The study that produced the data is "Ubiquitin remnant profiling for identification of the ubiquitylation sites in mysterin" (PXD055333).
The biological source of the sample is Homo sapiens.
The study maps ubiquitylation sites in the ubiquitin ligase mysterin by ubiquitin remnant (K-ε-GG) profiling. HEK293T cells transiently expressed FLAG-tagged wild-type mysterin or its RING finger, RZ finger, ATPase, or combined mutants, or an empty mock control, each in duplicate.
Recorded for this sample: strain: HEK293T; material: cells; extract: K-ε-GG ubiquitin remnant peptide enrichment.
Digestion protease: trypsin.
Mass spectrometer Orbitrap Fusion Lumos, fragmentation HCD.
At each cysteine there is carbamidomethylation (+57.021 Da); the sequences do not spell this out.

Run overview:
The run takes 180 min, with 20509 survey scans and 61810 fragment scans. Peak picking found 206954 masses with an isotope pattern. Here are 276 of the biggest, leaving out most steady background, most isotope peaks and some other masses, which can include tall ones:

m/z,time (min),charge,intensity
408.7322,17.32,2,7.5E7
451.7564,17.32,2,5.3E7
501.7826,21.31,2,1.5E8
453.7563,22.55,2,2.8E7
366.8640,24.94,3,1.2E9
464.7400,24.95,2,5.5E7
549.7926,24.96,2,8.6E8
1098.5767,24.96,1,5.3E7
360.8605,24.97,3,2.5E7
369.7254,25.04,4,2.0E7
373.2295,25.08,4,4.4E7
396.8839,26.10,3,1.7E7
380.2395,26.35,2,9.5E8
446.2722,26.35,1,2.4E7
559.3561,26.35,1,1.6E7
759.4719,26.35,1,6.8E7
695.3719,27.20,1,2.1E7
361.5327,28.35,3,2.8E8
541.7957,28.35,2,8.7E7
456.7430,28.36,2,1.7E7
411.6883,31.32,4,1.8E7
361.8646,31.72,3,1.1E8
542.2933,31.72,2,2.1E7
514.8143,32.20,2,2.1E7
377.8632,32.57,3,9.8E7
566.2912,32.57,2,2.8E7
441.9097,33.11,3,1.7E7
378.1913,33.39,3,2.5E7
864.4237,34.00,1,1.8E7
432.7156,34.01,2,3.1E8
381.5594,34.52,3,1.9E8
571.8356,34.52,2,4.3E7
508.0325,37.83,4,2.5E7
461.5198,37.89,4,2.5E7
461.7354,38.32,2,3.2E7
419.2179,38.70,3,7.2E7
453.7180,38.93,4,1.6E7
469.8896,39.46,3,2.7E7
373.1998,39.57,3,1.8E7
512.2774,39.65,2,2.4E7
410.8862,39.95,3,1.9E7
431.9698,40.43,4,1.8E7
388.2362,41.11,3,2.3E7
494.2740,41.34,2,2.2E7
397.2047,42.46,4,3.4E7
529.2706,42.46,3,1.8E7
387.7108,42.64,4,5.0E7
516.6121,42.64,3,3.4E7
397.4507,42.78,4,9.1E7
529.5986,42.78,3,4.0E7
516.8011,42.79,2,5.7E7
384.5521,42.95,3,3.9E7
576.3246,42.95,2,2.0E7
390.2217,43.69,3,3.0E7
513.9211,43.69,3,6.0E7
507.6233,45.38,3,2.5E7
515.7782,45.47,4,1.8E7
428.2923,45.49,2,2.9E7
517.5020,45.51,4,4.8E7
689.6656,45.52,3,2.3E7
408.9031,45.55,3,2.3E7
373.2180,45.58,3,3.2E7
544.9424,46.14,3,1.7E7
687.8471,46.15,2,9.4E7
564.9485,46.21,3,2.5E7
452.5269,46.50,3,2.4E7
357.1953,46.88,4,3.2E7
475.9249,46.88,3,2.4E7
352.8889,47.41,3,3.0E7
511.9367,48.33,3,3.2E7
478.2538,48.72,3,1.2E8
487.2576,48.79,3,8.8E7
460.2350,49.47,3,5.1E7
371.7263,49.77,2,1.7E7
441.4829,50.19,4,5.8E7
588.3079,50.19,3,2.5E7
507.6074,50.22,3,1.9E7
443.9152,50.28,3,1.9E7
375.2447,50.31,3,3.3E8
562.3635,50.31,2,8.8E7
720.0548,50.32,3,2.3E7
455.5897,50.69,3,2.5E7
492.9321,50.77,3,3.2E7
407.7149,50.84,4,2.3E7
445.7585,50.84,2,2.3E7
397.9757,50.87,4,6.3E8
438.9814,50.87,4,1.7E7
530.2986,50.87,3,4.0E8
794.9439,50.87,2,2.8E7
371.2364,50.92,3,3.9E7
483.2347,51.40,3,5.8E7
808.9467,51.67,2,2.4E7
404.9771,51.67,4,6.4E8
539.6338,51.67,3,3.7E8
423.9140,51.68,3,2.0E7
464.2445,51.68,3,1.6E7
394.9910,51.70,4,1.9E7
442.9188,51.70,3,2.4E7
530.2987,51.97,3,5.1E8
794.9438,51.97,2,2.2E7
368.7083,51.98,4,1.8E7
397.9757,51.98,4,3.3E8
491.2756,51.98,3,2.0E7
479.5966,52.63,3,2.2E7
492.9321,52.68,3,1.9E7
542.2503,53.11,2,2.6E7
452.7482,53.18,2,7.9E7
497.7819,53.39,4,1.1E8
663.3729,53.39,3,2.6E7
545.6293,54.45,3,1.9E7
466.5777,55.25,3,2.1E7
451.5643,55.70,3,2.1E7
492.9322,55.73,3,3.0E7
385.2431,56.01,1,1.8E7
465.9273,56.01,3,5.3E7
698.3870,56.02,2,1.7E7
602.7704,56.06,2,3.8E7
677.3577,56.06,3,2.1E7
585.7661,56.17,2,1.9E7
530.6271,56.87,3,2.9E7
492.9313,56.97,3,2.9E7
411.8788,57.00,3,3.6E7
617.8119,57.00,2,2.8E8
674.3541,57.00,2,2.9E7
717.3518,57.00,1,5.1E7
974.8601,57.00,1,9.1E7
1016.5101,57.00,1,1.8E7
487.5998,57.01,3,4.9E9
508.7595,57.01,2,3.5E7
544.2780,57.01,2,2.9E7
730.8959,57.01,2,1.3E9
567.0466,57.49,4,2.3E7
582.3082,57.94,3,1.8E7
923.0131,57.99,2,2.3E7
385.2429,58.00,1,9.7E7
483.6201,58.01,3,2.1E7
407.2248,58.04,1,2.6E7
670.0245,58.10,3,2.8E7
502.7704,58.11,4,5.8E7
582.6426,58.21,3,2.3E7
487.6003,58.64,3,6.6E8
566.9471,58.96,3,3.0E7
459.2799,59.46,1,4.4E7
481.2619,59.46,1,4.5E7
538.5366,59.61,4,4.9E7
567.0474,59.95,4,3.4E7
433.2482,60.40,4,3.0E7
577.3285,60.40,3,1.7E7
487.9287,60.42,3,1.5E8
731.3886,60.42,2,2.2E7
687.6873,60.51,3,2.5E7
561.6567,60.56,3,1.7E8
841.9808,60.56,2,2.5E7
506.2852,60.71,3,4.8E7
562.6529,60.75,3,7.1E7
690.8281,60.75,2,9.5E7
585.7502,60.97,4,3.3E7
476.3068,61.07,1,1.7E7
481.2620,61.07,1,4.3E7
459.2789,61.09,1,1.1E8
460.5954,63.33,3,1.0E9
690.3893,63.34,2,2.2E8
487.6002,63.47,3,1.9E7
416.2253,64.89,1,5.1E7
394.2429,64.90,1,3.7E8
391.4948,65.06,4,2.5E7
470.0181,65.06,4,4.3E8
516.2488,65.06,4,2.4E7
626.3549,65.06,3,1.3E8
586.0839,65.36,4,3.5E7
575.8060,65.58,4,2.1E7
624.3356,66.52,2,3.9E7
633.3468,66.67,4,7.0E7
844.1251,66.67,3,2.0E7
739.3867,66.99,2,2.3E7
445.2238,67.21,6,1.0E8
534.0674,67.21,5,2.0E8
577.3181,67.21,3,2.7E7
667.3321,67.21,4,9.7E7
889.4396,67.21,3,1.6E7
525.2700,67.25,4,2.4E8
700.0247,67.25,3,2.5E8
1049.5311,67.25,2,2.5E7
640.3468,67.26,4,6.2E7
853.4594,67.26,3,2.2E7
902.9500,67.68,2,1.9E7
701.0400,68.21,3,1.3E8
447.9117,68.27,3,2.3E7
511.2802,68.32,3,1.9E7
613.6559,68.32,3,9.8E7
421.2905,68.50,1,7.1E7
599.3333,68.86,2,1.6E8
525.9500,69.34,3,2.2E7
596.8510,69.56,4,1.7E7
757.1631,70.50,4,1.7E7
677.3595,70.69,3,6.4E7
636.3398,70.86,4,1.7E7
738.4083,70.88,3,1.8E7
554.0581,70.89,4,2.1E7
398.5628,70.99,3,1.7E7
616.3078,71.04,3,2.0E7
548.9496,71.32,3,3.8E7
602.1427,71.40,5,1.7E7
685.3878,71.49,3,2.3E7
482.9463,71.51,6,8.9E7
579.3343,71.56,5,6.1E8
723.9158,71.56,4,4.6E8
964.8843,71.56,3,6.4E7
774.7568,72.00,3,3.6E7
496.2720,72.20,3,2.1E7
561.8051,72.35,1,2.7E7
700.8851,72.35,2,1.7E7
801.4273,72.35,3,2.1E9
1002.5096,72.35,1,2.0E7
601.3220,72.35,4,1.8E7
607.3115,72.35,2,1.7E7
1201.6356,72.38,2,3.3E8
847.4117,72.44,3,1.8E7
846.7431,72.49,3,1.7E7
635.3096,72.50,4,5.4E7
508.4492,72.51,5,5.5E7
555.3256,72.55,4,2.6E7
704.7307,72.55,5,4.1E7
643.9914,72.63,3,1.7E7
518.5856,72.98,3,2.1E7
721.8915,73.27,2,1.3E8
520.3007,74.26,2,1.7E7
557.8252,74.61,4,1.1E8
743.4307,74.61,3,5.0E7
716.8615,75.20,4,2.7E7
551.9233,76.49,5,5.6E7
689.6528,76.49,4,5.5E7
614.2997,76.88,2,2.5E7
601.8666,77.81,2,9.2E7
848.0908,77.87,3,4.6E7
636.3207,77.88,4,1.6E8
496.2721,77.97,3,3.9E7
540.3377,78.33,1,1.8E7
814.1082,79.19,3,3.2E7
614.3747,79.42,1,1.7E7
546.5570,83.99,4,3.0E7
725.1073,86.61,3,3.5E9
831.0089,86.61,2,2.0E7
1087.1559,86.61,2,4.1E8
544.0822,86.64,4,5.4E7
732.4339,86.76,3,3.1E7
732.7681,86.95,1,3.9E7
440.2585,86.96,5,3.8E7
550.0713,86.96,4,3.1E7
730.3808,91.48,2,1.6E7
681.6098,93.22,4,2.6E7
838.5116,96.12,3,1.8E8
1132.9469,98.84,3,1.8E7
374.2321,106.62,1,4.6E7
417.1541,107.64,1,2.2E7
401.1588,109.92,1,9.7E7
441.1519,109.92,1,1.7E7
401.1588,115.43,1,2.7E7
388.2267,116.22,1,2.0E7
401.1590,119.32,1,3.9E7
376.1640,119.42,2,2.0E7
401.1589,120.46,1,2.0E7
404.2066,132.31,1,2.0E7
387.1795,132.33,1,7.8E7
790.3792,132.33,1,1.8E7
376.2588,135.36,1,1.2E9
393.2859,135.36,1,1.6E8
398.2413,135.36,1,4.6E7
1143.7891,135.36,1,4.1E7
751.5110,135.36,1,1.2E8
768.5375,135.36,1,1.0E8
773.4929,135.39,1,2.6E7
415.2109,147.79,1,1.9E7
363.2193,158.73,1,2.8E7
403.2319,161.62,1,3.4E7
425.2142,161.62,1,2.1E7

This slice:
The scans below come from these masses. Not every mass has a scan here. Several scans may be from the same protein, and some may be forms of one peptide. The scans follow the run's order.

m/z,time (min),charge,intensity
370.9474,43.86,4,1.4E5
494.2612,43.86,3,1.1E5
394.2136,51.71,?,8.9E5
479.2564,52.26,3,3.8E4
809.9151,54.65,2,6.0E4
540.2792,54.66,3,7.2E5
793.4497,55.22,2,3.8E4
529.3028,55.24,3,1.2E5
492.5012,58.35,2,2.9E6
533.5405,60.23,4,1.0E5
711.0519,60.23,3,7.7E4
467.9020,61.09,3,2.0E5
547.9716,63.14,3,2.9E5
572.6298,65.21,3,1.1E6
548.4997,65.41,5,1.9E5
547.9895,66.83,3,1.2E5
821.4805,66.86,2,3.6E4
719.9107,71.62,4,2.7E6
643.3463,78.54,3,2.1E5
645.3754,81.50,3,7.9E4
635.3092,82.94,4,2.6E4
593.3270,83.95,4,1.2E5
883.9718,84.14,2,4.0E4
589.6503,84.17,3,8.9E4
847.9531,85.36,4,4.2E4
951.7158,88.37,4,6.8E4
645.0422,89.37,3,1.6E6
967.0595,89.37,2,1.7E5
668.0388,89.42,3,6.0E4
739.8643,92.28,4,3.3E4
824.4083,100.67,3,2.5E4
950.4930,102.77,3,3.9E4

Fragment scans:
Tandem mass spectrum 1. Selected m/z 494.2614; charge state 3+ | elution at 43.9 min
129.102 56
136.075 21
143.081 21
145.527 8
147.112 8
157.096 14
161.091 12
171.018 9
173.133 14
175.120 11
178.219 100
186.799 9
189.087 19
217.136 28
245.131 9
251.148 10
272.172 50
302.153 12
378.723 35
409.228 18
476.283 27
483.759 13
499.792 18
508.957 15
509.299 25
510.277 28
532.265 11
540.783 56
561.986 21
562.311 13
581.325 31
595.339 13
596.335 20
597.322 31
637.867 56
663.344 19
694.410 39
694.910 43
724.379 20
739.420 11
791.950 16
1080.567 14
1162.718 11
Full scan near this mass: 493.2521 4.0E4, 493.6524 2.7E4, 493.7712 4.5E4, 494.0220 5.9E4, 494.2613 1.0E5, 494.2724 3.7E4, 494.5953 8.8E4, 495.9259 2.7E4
Ranking: {"GVMINK[GG]DVTHPR": "99%"}
From: T-complex protein 1 subunit gamma (CCT3, P49368)
Peak annotations: 175.12 y(1), 272.17 y(2), 409.23 y(3), 510.28 y(4), 724.38 y(6), 483.76 y(7)^2, 1080.57 y(8), 540.78 y(8)^2, 597.32 y(9)^2, 157.10 b(2), 532.27 y(8)-17^2, 129.10 a(2)

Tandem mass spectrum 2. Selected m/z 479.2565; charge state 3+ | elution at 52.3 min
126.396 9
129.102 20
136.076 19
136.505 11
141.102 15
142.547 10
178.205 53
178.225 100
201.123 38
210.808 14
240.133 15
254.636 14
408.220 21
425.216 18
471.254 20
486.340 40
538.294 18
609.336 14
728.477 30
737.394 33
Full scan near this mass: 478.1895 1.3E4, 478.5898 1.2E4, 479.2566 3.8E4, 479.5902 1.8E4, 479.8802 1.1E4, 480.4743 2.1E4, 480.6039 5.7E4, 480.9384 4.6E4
Ranking: {"VEDLK[GG]GAALYSR": "90%"}
From: RNA exonuclease 1 homolog (REXO1, Q8N1G1)
Peak annotations: 425.22 y(3), 538.29 y(4), 609.34 y(5), 737.39 y(7), 201.12 a(2), 471.25 internal DLK[GG], 136.08 imm Y

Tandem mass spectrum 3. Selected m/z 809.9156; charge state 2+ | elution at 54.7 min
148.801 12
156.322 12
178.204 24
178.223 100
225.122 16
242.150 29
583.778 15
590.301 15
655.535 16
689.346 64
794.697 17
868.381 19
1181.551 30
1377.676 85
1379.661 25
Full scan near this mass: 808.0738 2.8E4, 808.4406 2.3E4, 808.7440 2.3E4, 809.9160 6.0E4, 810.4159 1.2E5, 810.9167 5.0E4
Ranking: {"IQPVAK[GG]YDWEQK": "90%"}
From: Enhancer of mRNA-decapping protein 4 (EDC4, Q6P2E9)
Peak annotations: 590.30 y(4), 868.38 y(6), 1181.55 y(8), 1377.68 y(10), 689.35 y(10)^2, 242.15 b(2), 225.12 b(2)-17

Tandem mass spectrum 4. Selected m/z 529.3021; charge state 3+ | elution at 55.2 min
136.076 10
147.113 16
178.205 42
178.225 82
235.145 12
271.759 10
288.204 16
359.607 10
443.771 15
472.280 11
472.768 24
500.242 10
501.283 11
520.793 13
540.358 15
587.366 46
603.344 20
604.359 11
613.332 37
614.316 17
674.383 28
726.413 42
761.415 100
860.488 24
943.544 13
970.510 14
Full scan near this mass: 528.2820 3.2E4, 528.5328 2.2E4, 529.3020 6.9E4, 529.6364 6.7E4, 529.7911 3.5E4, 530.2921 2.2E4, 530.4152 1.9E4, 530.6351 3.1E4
Ranking: {"GEK[GG]ALLVSANQTLK": "99%"}
From: Ubiquitin carboxyl-terminal hydrolase 48 (USP48, Q86UV5)
Peak annotations: 147.11 y(1), 603.34 y(5), 674.38 y(6), 761.42 y(7), 860.49 y(8), 500.24 b(4), 613.33 b(5), 726.41 b(6), 472.28 y(4)-17

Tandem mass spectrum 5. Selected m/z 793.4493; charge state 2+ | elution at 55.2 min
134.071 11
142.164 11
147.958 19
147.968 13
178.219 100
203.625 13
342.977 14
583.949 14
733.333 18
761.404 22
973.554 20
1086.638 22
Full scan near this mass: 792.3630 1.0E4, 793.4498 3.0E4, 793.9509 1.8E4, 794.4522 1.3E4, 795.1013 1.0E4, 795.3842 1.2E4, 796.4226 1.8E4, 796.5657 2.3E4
Ranking: {"GEK[GG]ALLVSANQTLK": "60%"}
From: Ubiquitin carboxyl-terminal hydrolase 48 (USP48, Q86UV5), if the peptide is right
Peak annotations: 761.40 y(7), 973.55 y(9), 1086.64 y(10)

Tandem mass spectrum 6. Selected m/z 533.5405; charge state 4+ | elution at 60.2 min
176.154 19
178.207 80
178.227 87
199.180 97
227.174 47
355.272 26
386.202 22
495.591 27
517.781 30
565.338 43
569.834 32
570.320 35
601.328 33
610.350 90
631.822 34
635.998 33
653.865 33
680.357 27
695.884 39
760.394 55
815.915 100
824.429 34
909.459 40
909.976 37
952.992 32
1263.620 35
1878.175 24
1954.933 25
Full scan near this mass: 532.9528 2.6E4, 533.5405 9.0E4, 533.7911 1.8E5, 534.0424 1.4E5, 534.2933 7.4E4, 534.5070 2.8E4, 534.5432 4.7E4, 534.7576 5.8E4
Ranking: {"LLSGLQEKPDQK[GG]DGIFTK": "85%"}
From: Symplekin (SYMPK, Q92797)
Peak annotations: 565.34 y(5), 680.36 y(6), 631.82 y(10)^2, 760.39 y(12)^2, 824.43 y(13)^2, 909.46 y(15)^2, 952.99 y(16)^2, 227.17 b(2), 815.92 y(13)-17^2, 199.18 a(2), 386.20 internal QEK

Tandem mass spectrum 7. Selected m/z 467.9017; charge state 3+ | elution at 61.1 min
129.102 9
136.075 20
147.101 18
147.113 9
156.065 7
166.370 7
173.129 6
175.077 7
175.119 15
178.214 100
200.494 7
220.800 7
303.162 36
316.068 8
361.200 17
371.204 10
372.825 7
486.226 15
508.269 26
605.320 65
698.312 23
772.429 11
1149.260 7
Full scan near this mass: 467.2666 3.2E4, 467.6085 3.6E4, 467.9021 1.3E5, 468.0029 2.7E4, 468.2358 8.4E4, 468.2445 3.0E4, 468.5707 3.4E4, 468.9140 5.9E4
Ranking: {"K[GG]QDPDVPFWR": "99%"}
From: Enhancer of mRNA-decapping protein 4 (EDC4, Q6P2E9)
Peak annotations: 175.12 y(1), 361.20 y(2), 508.27 y(3), 605.32 y(4), 303.16 y(4)^2, 371.20 b(2), 486.23 b(3), 698.31 b(5)

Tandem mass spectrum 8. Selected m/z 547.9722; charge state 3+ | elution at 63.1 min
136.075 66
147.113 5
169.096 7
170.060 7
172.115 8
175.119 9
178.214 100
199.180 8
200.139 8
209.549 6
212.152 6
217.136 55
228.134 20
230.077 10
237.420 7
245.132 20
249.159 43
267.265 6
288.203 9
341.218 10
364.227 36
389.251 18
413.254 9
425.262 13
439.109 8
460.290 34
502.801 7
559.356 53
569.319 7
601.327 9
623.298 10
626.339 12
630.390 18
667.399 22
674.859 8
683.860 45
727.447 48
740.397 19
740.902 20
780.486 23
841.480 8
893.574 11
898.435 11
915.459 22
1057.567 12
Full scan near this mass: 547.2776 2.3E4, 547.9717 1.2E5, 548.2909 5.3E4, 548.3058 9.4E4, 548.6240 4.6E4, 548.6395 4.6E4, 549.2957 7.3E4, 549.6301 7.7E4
Ranking: {"MLLNLSENPAVAK[GG]K": "90%", "MLLNLSENPAVAKK[GG]": "10%"}
Too few site-determining ions to place the modification firmly.
From: G-protein coupled receptor-associated sorting protein 2 (GPRASP2, Q96D09)
Peak annotations (top candidate): 147.11 y(1), 389.25 y(2), 460.29 y(3), 559.36 y(4), 630.39 y(5), 727.45 y(6), 364.23 y(6)^2, 1057.57 y(9), 245.13 b(2), 915.46 b(8), 898.44 b(8)-17, 217.14 a(2), 341.22 internal LLN, 413.25 internal VAK[GG]

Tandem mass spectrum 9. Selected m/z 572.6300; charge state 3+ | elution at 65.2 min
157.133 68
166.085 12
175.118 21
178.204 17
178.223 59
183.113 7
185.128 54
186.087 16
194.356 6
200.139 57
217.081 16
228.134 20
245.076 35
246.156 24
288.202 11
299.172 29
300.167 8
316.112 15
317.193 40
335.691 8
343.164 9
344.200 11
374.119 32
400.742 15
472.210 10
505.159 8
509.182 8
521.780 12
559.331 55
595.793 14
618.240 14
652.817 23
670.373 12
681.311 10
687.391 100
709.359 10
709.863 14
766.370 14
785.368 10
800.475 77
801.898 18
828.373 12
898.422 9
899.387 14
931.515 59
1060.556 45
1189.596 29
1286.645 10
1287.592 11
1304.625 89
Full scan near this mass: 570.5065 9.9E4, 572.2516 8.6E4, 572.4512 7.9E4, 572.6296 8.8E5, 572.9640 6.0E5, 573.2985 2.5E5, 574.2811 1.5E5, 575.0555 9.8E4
Ranking: {"LANIDEEMLQK[GG]AAR": "99%"}
From: Arginine--tRNA ligase, cytoplasmic (RARS1, P54136)
Peak annotations: 175.12 y(1), 246.16 y(2), 317.19 y(3), 559.33 y(4), 687.39 y(5), 344.20 y(5)^2, 800.48 y(6), 400.74 y(6)^2, 931.52 y(7), 1060.56 y(8), 1189.60 y(9), 1304.63 y(10), 652.82 y(10)^2, 709.36 y(11)^2, 801.90 y(13)^2, 185.13 b(2), 299.17 b(3), 785.37 b(7), 300.17 y(3)-17, 521.78 y(8)-18^2, 1287.59 y(10)-17, 899.39 b(8)-17, 157.13 a(2), 186.09 internal AN, 200.14 internal NI-28, 217.08 internal DE-28, 228.13 internal NI, 245.08 internal DE, 343.16 internal NID, 374.12 internal DEE, 505.16 internal DEEM, 709.86 y(11)^2 isotope

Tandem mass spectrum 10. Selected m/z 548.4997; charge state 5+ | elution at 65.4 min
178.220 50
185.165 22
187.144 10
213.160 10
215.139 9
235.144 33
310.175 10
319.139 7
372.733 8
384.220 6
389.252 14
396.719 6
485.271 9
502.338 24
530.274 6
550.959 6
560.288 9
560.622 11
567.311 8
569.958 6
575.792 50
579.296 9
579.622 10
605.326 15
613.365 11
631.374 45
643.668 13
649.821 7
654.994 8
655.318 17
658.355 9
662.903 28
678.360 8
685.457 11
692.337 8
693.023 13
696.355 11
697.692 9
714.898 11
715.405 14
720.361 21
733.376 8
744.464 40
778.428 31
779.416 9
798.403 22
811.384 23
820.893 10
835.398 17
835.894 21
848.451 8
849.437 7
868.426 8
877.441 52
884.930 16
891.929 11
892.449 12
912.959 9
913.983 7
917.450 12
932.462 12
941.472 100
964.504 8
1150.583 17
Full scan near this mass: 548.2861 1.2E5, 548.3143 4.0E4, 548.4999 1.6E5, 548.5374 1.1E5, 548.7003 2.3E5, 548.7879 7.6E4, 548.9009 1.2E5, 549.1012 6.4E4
Ranking: {"IVSRPEELREDDVGTGAGLLEIK[GG]K": "75%", "IVSRPEELREDDVGTGAGLLEIKK[GG]": "15%"}
Too few site-determining ions to place the modification firmly.
From: T-complex protein 1 subunit gamma (CCT3, P49368)
Peak annotations (top candidate): 389.25 y(2), 502.34 y(3), 631.37 y(4), 744.46 y(5), 372.73 y(5)^2, 213.16 b(2), 605.33 b(10)^2, 720.36 b(12)^2, 798.40 b(14)^2, 877.44 b(16)^2, 912.96 b(17)^2, 941.47 b(18)^2, 613.37 y(4)-18, 868.43 b(16)-18^2, 932.46 b(18)-18^2, 185.17 a(2), 485.27 internal EIK[GG]

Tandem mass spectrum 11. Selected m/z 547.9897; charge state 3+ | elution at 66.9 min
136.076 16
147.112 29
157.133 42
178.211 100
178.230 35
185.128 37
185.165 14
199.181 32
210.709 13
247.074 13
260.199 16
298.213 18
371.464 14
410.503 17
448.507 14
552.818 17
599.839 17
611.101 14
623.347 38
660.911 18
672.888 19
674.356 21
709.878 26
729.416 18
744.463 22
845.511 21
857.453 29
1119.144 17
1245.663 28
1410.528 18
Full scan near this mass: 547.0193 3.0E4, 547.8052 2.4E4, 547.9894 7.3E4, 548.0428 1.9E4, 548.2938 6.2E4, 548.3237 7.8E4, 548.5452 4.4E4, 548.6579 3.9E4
Ranking: {"ALLVSANQTLK[GG]ELK": "98%"}
From: Ubiquitin carboxyl-terminal hydrolase 48 (USP48, Q86UV5)
Peak annotations: 147.11 y(1), 260.20 y(2), 744.46 y(5), 845.51 y(6), 1245.66 y(10), 623.35 y(10)^2, 672.89 y(11)^2, 729.42 y(12)^2, 185.13 b(2), 298.21 b(3), 157.13 a(2)

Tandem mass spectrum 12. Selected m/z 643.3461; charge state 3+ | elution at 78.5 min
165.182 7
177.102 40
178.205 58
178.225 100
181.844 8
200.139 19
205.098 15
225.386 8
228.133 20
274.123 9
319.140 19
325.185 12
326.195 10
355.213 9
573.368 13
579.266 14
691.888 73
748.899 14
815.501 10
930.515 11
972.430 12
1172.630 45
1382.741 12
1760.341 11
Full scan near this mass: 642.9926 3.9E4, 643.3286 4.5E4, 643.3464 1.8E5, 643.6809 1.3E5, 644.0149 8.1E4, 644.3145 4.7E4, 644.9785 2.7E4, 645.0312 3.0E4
Ranking: {"GFNLNPLNQDELK[GG]ALK": "90%", "GFNLNPLNQDELKALK[GG]": "10%"}
Too few site-determining ions to place the modification firmly.
From: p53 and DNA damage-regulated protein 1 (PDRG1, Q9NUG6)
Peak annotations (top candidate): 573.37 y(4), 815.50 y(6), 930.52 y(7), 1172.63 y(9), 691.89 y(11)^2, 748.90 y(12)^2, 205.10 b(2), 319.14 b(3), 177.10 a(2), 200.14 internal NL-28, 228.13 internal NL, 325.19 internal LNP

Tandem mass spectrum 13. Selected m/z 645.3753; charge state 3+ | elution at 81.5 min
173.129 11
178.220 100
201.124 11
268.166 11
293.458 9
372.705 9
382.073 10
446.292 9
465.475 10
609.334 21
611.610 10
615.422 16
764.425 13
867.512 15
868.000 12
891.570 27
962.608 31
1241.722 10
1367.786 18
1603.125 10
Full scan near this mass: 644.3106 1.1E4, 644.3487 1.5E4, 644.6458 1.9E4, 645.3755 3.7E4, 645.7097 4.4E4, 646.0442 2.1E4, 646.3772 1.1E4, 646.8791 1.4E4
Ranking: {"LSPVAVQNYAYLK[GG]LLK": "85%", "LSPVAVQNYAYLKLLK[GG]": "5%"}
Too few site-determining ions to place the modification firmly.
From: T-complex protein 11-like protein 1 (TCP11L1, Q9NUJ3)
Peak annotations (top candidate): 615.42 y(4), 891.57 y(6), 446.29 y(6)^2, 962.61 y(7), 1367.79 y(10), 867.51 y(14)^2, 201.12 b(2), 173.13 a(2), 268.17 internal PVA

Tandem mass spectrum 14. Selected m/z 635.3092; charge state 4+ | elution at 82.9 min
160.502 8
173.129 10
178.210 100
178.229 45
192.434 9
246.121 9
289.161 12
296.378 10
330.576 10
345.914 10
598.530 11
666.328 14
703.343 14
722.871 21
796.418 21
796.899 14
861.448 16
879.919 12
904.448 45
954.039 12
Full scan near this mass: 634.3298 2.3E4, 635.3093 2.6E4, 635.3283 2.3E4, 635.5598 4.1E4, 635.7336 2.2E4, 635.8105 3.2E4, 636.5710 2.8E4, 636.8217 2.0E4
Ranking: {"QLTDCISEFLK[GG]EEKLEGDNR": "65%", "QLTDCISEFLKEEK[GG]LEGDNR": "25%"}
Too few site-determining ions to place the modification firmly.
From: Ubiquitin carboxyl-terminal hydrolase 48 (USP48, Q86UV5)
Peak annotations (top candidate): 289.16 y(2), 703.34 y(6), 666.33 y(10)^2, 722.87 y(11)^2, 796.42 y(12)^2, 904.45 y(14)^2

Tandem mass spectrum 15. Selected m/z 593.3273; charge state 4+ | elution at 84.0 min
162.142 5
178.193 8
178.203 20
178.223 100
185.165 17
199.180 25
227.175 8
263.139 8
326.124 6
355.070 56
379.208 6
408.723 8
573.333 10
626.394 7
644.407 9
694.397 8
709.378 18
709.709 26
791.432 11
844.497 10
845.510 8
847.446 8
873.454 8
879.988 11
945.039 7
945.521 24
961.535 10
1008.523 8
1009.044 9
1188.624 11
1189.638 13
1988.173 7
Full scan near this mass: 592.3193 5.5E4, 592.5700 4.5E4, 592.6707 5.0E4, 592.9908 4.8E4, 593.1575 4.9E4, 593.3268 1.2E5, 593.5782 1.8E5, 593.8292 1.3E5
Ranking: {"LLQQEEEIK[GG]SLTAEIDRLK": "90%"}
From: Arginine--tRNA ligase, cytoplasmic (RARS1, P54136)
Peak annotations: 644.41 y(5), 844.50 y(7), 945.52 y(8), 573.33 y(10)^2, 694.40 y(11)^2, 879.99 y(14)^2, 1008.52 y(16)^2, 227.18 b(2), 626.39 y(5)-18, 199.18 a(2)

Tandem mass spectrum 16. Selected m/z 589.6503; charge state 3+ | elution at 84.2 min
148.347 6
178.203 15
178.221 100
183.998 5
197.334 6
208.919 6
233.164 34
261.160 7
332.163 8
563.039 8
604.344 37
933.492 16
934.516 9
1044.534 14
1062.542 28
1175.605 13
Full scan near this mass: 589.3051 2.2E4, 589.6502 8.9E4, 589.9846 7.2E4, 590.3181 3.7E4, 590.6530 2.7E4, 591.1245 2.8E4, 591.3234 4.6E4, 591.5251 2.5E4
Ranking: {"LFMSLLEDTLSK[GG]QK": "90%"}
From: Ubiquitin carboxyl-terminal hydrolase 48 (USP48, Q86UV5)
Peak annotations: 604.34 y(4), 933.49 y(7), 1062.54 y(8), 1175.61 y(9), 261.16 b(2), 1044.53 y(8)-18, 233.16 a(2), 332.16 internal MSL

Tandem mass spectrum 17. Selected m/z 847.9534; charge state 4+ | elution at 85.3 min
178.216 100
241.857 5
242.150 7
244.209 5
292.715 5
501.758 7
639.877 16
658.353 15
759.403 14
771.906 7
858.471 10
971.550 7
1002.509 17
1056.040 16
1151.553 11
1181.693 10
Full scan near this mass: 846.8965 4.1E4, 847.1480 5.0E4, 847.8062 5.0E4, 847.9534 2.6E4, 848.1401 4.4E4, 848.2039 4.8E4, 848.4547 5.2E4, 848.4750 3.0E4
Ranking: {"LQEVFGHAIK[GG]AAYPDLENPPLLVTPSQQAK": "90%"}
From: Arginine--tRNA ligase, cytoplasmic (RARS1, P54136)
Peak annotations: 658.35 y(6), 759.40 y(7), 858.47 y(8), 971.55 y(9), 1181.69 y(11), 639.88 y(12)^2, 242.15 b(2), 771.91 b(13)^2, 1056.04 b(18)^2

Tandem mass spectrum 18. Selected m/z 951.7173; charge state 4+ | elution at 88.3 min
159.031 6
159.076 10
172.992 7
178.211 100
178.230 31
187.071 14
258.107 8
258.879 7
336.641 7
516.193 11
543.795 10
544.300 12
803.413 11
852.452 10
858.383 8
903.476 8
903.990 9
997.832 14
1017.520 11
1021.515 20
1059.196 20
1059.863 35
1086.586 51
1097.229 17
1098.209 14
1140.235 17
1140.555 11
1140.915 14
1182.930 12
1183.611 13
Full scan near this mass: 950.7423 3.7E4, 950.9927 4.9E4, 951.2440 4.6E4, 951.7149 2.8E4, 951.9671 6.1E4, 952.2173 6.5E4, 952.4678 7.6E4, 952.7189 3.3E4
Ranking: {"DAAEELNASSRPQTWDEVTVEFK[GG]PGLFHGVGFR": "60%"}
From: G-protein coupled receptor-associated sorting protein 2 (GPRASP2, Q96D09), if the peptide is right
Peak annotations: 1086.59 y(10), 543.80 y(10)^2, 852.45 y(14)^2, 1059.20 y(27)^3, 1182.93 y(30)^3, 187.07 b(2), 258.11 b(3), 516.19 b(5), 159.08 a(2), 544.30 y(10)^2 isotope

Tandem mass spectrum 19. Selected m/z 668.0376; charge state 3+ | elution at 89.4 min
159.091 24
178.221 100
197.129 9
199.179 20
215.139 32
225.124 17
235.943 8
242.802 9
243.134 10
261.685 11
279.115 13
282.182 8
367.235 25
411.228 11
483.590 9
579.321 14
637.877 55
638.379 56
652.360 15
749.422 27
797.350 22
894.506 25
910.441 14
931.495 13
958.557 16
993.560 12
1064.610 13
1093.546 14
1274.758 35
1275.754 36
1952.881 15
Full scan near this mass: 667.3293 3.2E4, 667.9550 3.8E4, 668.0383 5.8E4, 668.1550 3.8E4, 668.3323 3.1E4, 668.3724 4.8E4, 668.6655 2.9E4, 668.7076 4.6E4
Ranking: {"ELGIWEPLAVK[GG]LQTYK": "90%"}
From: T-complex protein 1 subunit gamma (CCT3, P49368)
Peak annotations: 411.23 y(3), 652.36 y(5), 894.51 y(6), 993.56 y(7), 1064.61 y(8), 1274.76 y(10), 637.88 y(10)^2, 243.13 b(2), 225.12 b(2)-18, 215.14 a(2), 282.18 internal PLA, 159.09 imm W, 638.38 y(10)^2 isotope, 1275.75 y(10) isotope

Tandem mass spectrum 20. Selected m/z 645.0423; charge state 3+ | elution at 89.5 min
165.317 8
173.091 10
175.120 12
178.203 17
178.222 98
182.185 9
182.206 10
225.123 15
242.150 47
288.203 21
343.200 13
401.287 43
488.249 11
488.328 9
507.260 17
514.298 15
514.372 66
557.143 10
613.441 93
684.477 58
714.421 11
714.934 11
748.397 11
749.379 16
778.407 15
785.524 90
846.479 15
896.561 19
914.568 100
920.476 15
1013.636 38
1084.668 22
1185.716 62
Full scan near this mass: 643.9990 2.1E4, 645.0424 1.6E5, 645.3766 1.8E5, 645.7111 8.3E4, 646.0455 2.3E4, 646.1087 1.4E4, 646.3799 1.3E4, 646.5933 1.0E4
Ranking: {"LQTYK[GG]TAVETAVLLLR": "99%"}
From: T-complex protein 1 subunit gamma (CCT3, P49368)
Peak annotations: 175.12 y(1), 288.20 y(2), 401.29 y(3), 514.37 y(4), 613.44 y(5), 684.48 y(6), 785.52 y(7), 914.57 y(8), 1013.64 y(9), 1084.67 y(10), 1185.72 y(11), 714.42 y(12)^2, 846.48 y(14)^2, 242.15 b(2), 343.20 b(3), 748.40 b(5), 920.48 b(7), 896.56 y(8)-18, 225.12 b(2)-17, 488.25 b(4)-18, 173.09 internal TA, 507.26 internal TYK[GG], 514.30 internal K[GG]TAV

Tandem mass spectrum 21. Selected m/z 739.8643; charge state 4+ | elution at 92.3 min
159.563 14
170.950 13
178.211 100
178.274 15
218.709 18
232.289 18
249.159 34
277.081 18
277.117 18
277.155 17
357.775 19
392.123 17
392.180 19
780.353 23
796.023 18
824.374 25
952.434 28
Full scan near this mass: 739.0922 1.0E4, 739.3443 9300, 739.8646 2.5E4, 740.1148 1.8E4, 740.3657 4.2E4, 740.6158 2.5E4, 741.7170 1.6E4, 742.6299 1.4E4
Ranking: {"YIDPSGFVK[GG]ALGLDTGQQQDAQEFSK": "60%"}
From: Ubiquitin carboxyl-terminal hydrolase 48 (USP48, Q86UV5), if the peptide is right
Peak annotations: 824.37 y(7), 952.43 y(8), 277.16 b(2), 392.18 b(3), 780.35 b(7), 249.16 a(2)

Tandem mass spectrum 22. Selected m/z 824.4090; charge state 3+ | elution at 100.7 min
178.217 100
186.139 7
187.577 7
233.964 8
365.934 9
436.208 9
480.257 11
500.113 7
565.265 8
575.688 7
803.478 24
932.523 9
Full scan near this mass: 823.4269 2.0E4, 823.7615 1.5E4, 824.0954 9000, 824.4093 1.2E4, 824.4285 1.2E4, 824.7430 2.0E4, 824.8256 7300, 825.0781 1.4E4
Ranking: {"SGK[GG]M[Oxidation]SLIDDDFSLEPLISAFR": "60%"}
From: G-protein coupled receptor-associated sorting protein 2 (GPRASP2, Q96D09), if the peptide is right
Peak annotations: 480.26 y(4), 803.48 y(7), 932.52 y(8)

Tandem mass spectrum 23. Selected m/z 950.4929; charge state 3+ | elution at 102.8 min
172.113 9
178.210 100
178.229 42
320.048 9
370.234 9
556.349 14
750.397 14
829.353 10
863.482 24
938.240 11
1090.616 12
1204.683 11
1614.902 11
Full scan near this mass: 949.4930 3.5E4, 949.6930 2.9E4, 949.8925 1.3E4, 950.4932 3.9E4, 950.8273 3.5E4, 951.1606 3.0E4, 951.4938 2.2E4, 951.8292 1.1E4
Ranking: {"K[GG]ISIPVDISDSDMMLNIINSSITTK": "60%"}
From: T-complex protein 1 subunit gamma (CCT3, P49368), if the peptide is right
Peak annotations: 750.40 y(7), 863.48 y(8), 1090.62 y(10), 556.35 b(4)

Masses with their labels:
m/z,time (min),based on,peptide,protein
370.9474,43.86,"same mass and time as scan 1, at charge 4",GVMINK[GG]DVTHPR,CCT3
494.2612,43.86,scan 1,GVMINK[GG]DVTHPR,CCT3
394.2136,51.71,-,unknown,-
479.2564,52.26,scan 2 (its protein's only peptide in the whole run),VEDLK[GG]GAALYSR,REXO1 (rests on one peptide)
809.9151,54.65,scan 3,IQPVAK[GG]YDWEQK,EDC4
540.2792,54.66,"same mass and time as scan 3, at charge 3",IQPVAK[GG]YDWEQK,EDC4
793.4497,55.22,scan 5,GEK[GG]ALLVSANQTLK (uncertain),"USP48, if the peptide is right"
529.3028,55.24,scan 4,GEK[GG]ALLVSANQTLK,USP48
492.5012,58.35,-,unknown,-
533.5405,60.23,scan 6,LLSGLQEKPDQK[GG]DGIFTK,SYMPK
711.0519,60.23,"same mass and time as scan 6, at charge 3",LLSGLQEKPDQK[GG]DGIFTK,SYMPK
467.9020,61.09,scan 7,K[GG]QDPDVPFWR,EDC4
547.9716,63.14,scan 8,MLLNLSENPAVAK[GG]K (site uncertain),GPRASP2
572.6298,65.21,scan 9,LANIDEEMLQK[GG]AAR,RARS1
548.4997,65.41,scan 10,IVSRPEELREDDVGTGAGLLEIK[GG]K (site uncertain),CCT3
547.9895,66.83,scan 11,ALLVSANQTLK[GG]ELK,USP48
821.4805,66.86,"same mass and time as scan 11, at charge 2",ALLVSANQTLK[GG]ELK,USP48
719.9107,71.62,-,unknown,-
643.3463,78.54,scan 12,GFNLNPLNQDELK[GG]ALK (site uncertain),PDRG1
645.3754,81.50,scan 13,LSPVAVQNYAYLK[GG]LLK (site uncertain),TCP11L1
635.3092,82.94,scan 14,QLTDCISEFLK[GG]EEKLEGDNR (site uncertain),USP48
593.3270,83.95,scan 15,LLQQEEEIK[GG]SLTAEIDRLK,RARS1
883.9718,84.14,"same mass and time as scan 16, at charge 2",LFMSLLEDTLSK[GG]QK,USP48
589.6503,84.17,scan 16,LFMSLLEDTLSK[GG]QK,USP48
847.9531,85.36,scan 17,LQEVFGHAIK[GG]AAYPDLENPPLLVTPSQQAK,RARS1
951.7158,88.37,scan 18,DAAEELNASSRPQTWDEVTVEFK[GG]PGLFHGVGFR (uncertain),"GPRASP2, if the peptide is right"
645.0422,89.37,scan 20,LQTYK[GG]TAVETAVLLLR,CCT3
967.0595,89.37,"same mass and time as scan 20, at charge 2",LQTYK[GG]TAVETAVLLLR,CCT3
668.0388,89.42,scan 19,ELGIWEPLAVK[GG]LQTYK,CCT3
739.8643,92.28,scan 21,YIDPSGFVK[GG]ALGLDTGQQQDAQEFSK (uncertain),"USP48, if the peptide is right"
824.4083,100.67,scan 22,SGK[GG]M[Oxidation]SLIDDDFSLEPLISAFR (uncertain),"GPRASP2, if the peptide is right"
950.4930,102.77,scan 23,K[GG]ISIPVDISDSDMMLNIINSSITTK (uncertain),"CCT3, if the peptide is right"

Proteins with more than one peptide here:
- Scans 1, 10, 19 and 20: 4 peptides of T-complex protein 1 subunit gamma (CCT3, P49368). These scans cover residues 217-228, 331-354 and 492-518 of its 545 residues. Scan 23 may belong here too.
- Scans 3 and 7: 2 peptides of Enhancer of mRNA-decapping protein 4 (EDC4, Q6P2E9). These scans cover residues 120-131 and 359-368 of its 1401 residues.
- Scans 4, 11, 14 and 16: 4 peptides of Ubiquitin carboxyl-terminal hydrolase 48 (USP48, Q86UV5). These scans cover residues 188-201, 248-267 and 943-959 of its 1035 residues. Scans 5 and 21 may belong here too.
- Scans 9, 15 and 17: 3 peptides of Arginine--tRNA ligase, cytoplasmic (RARS1, P54136). These scans cover residues 12-30, 80-109 and 547-560 of its 660 residues.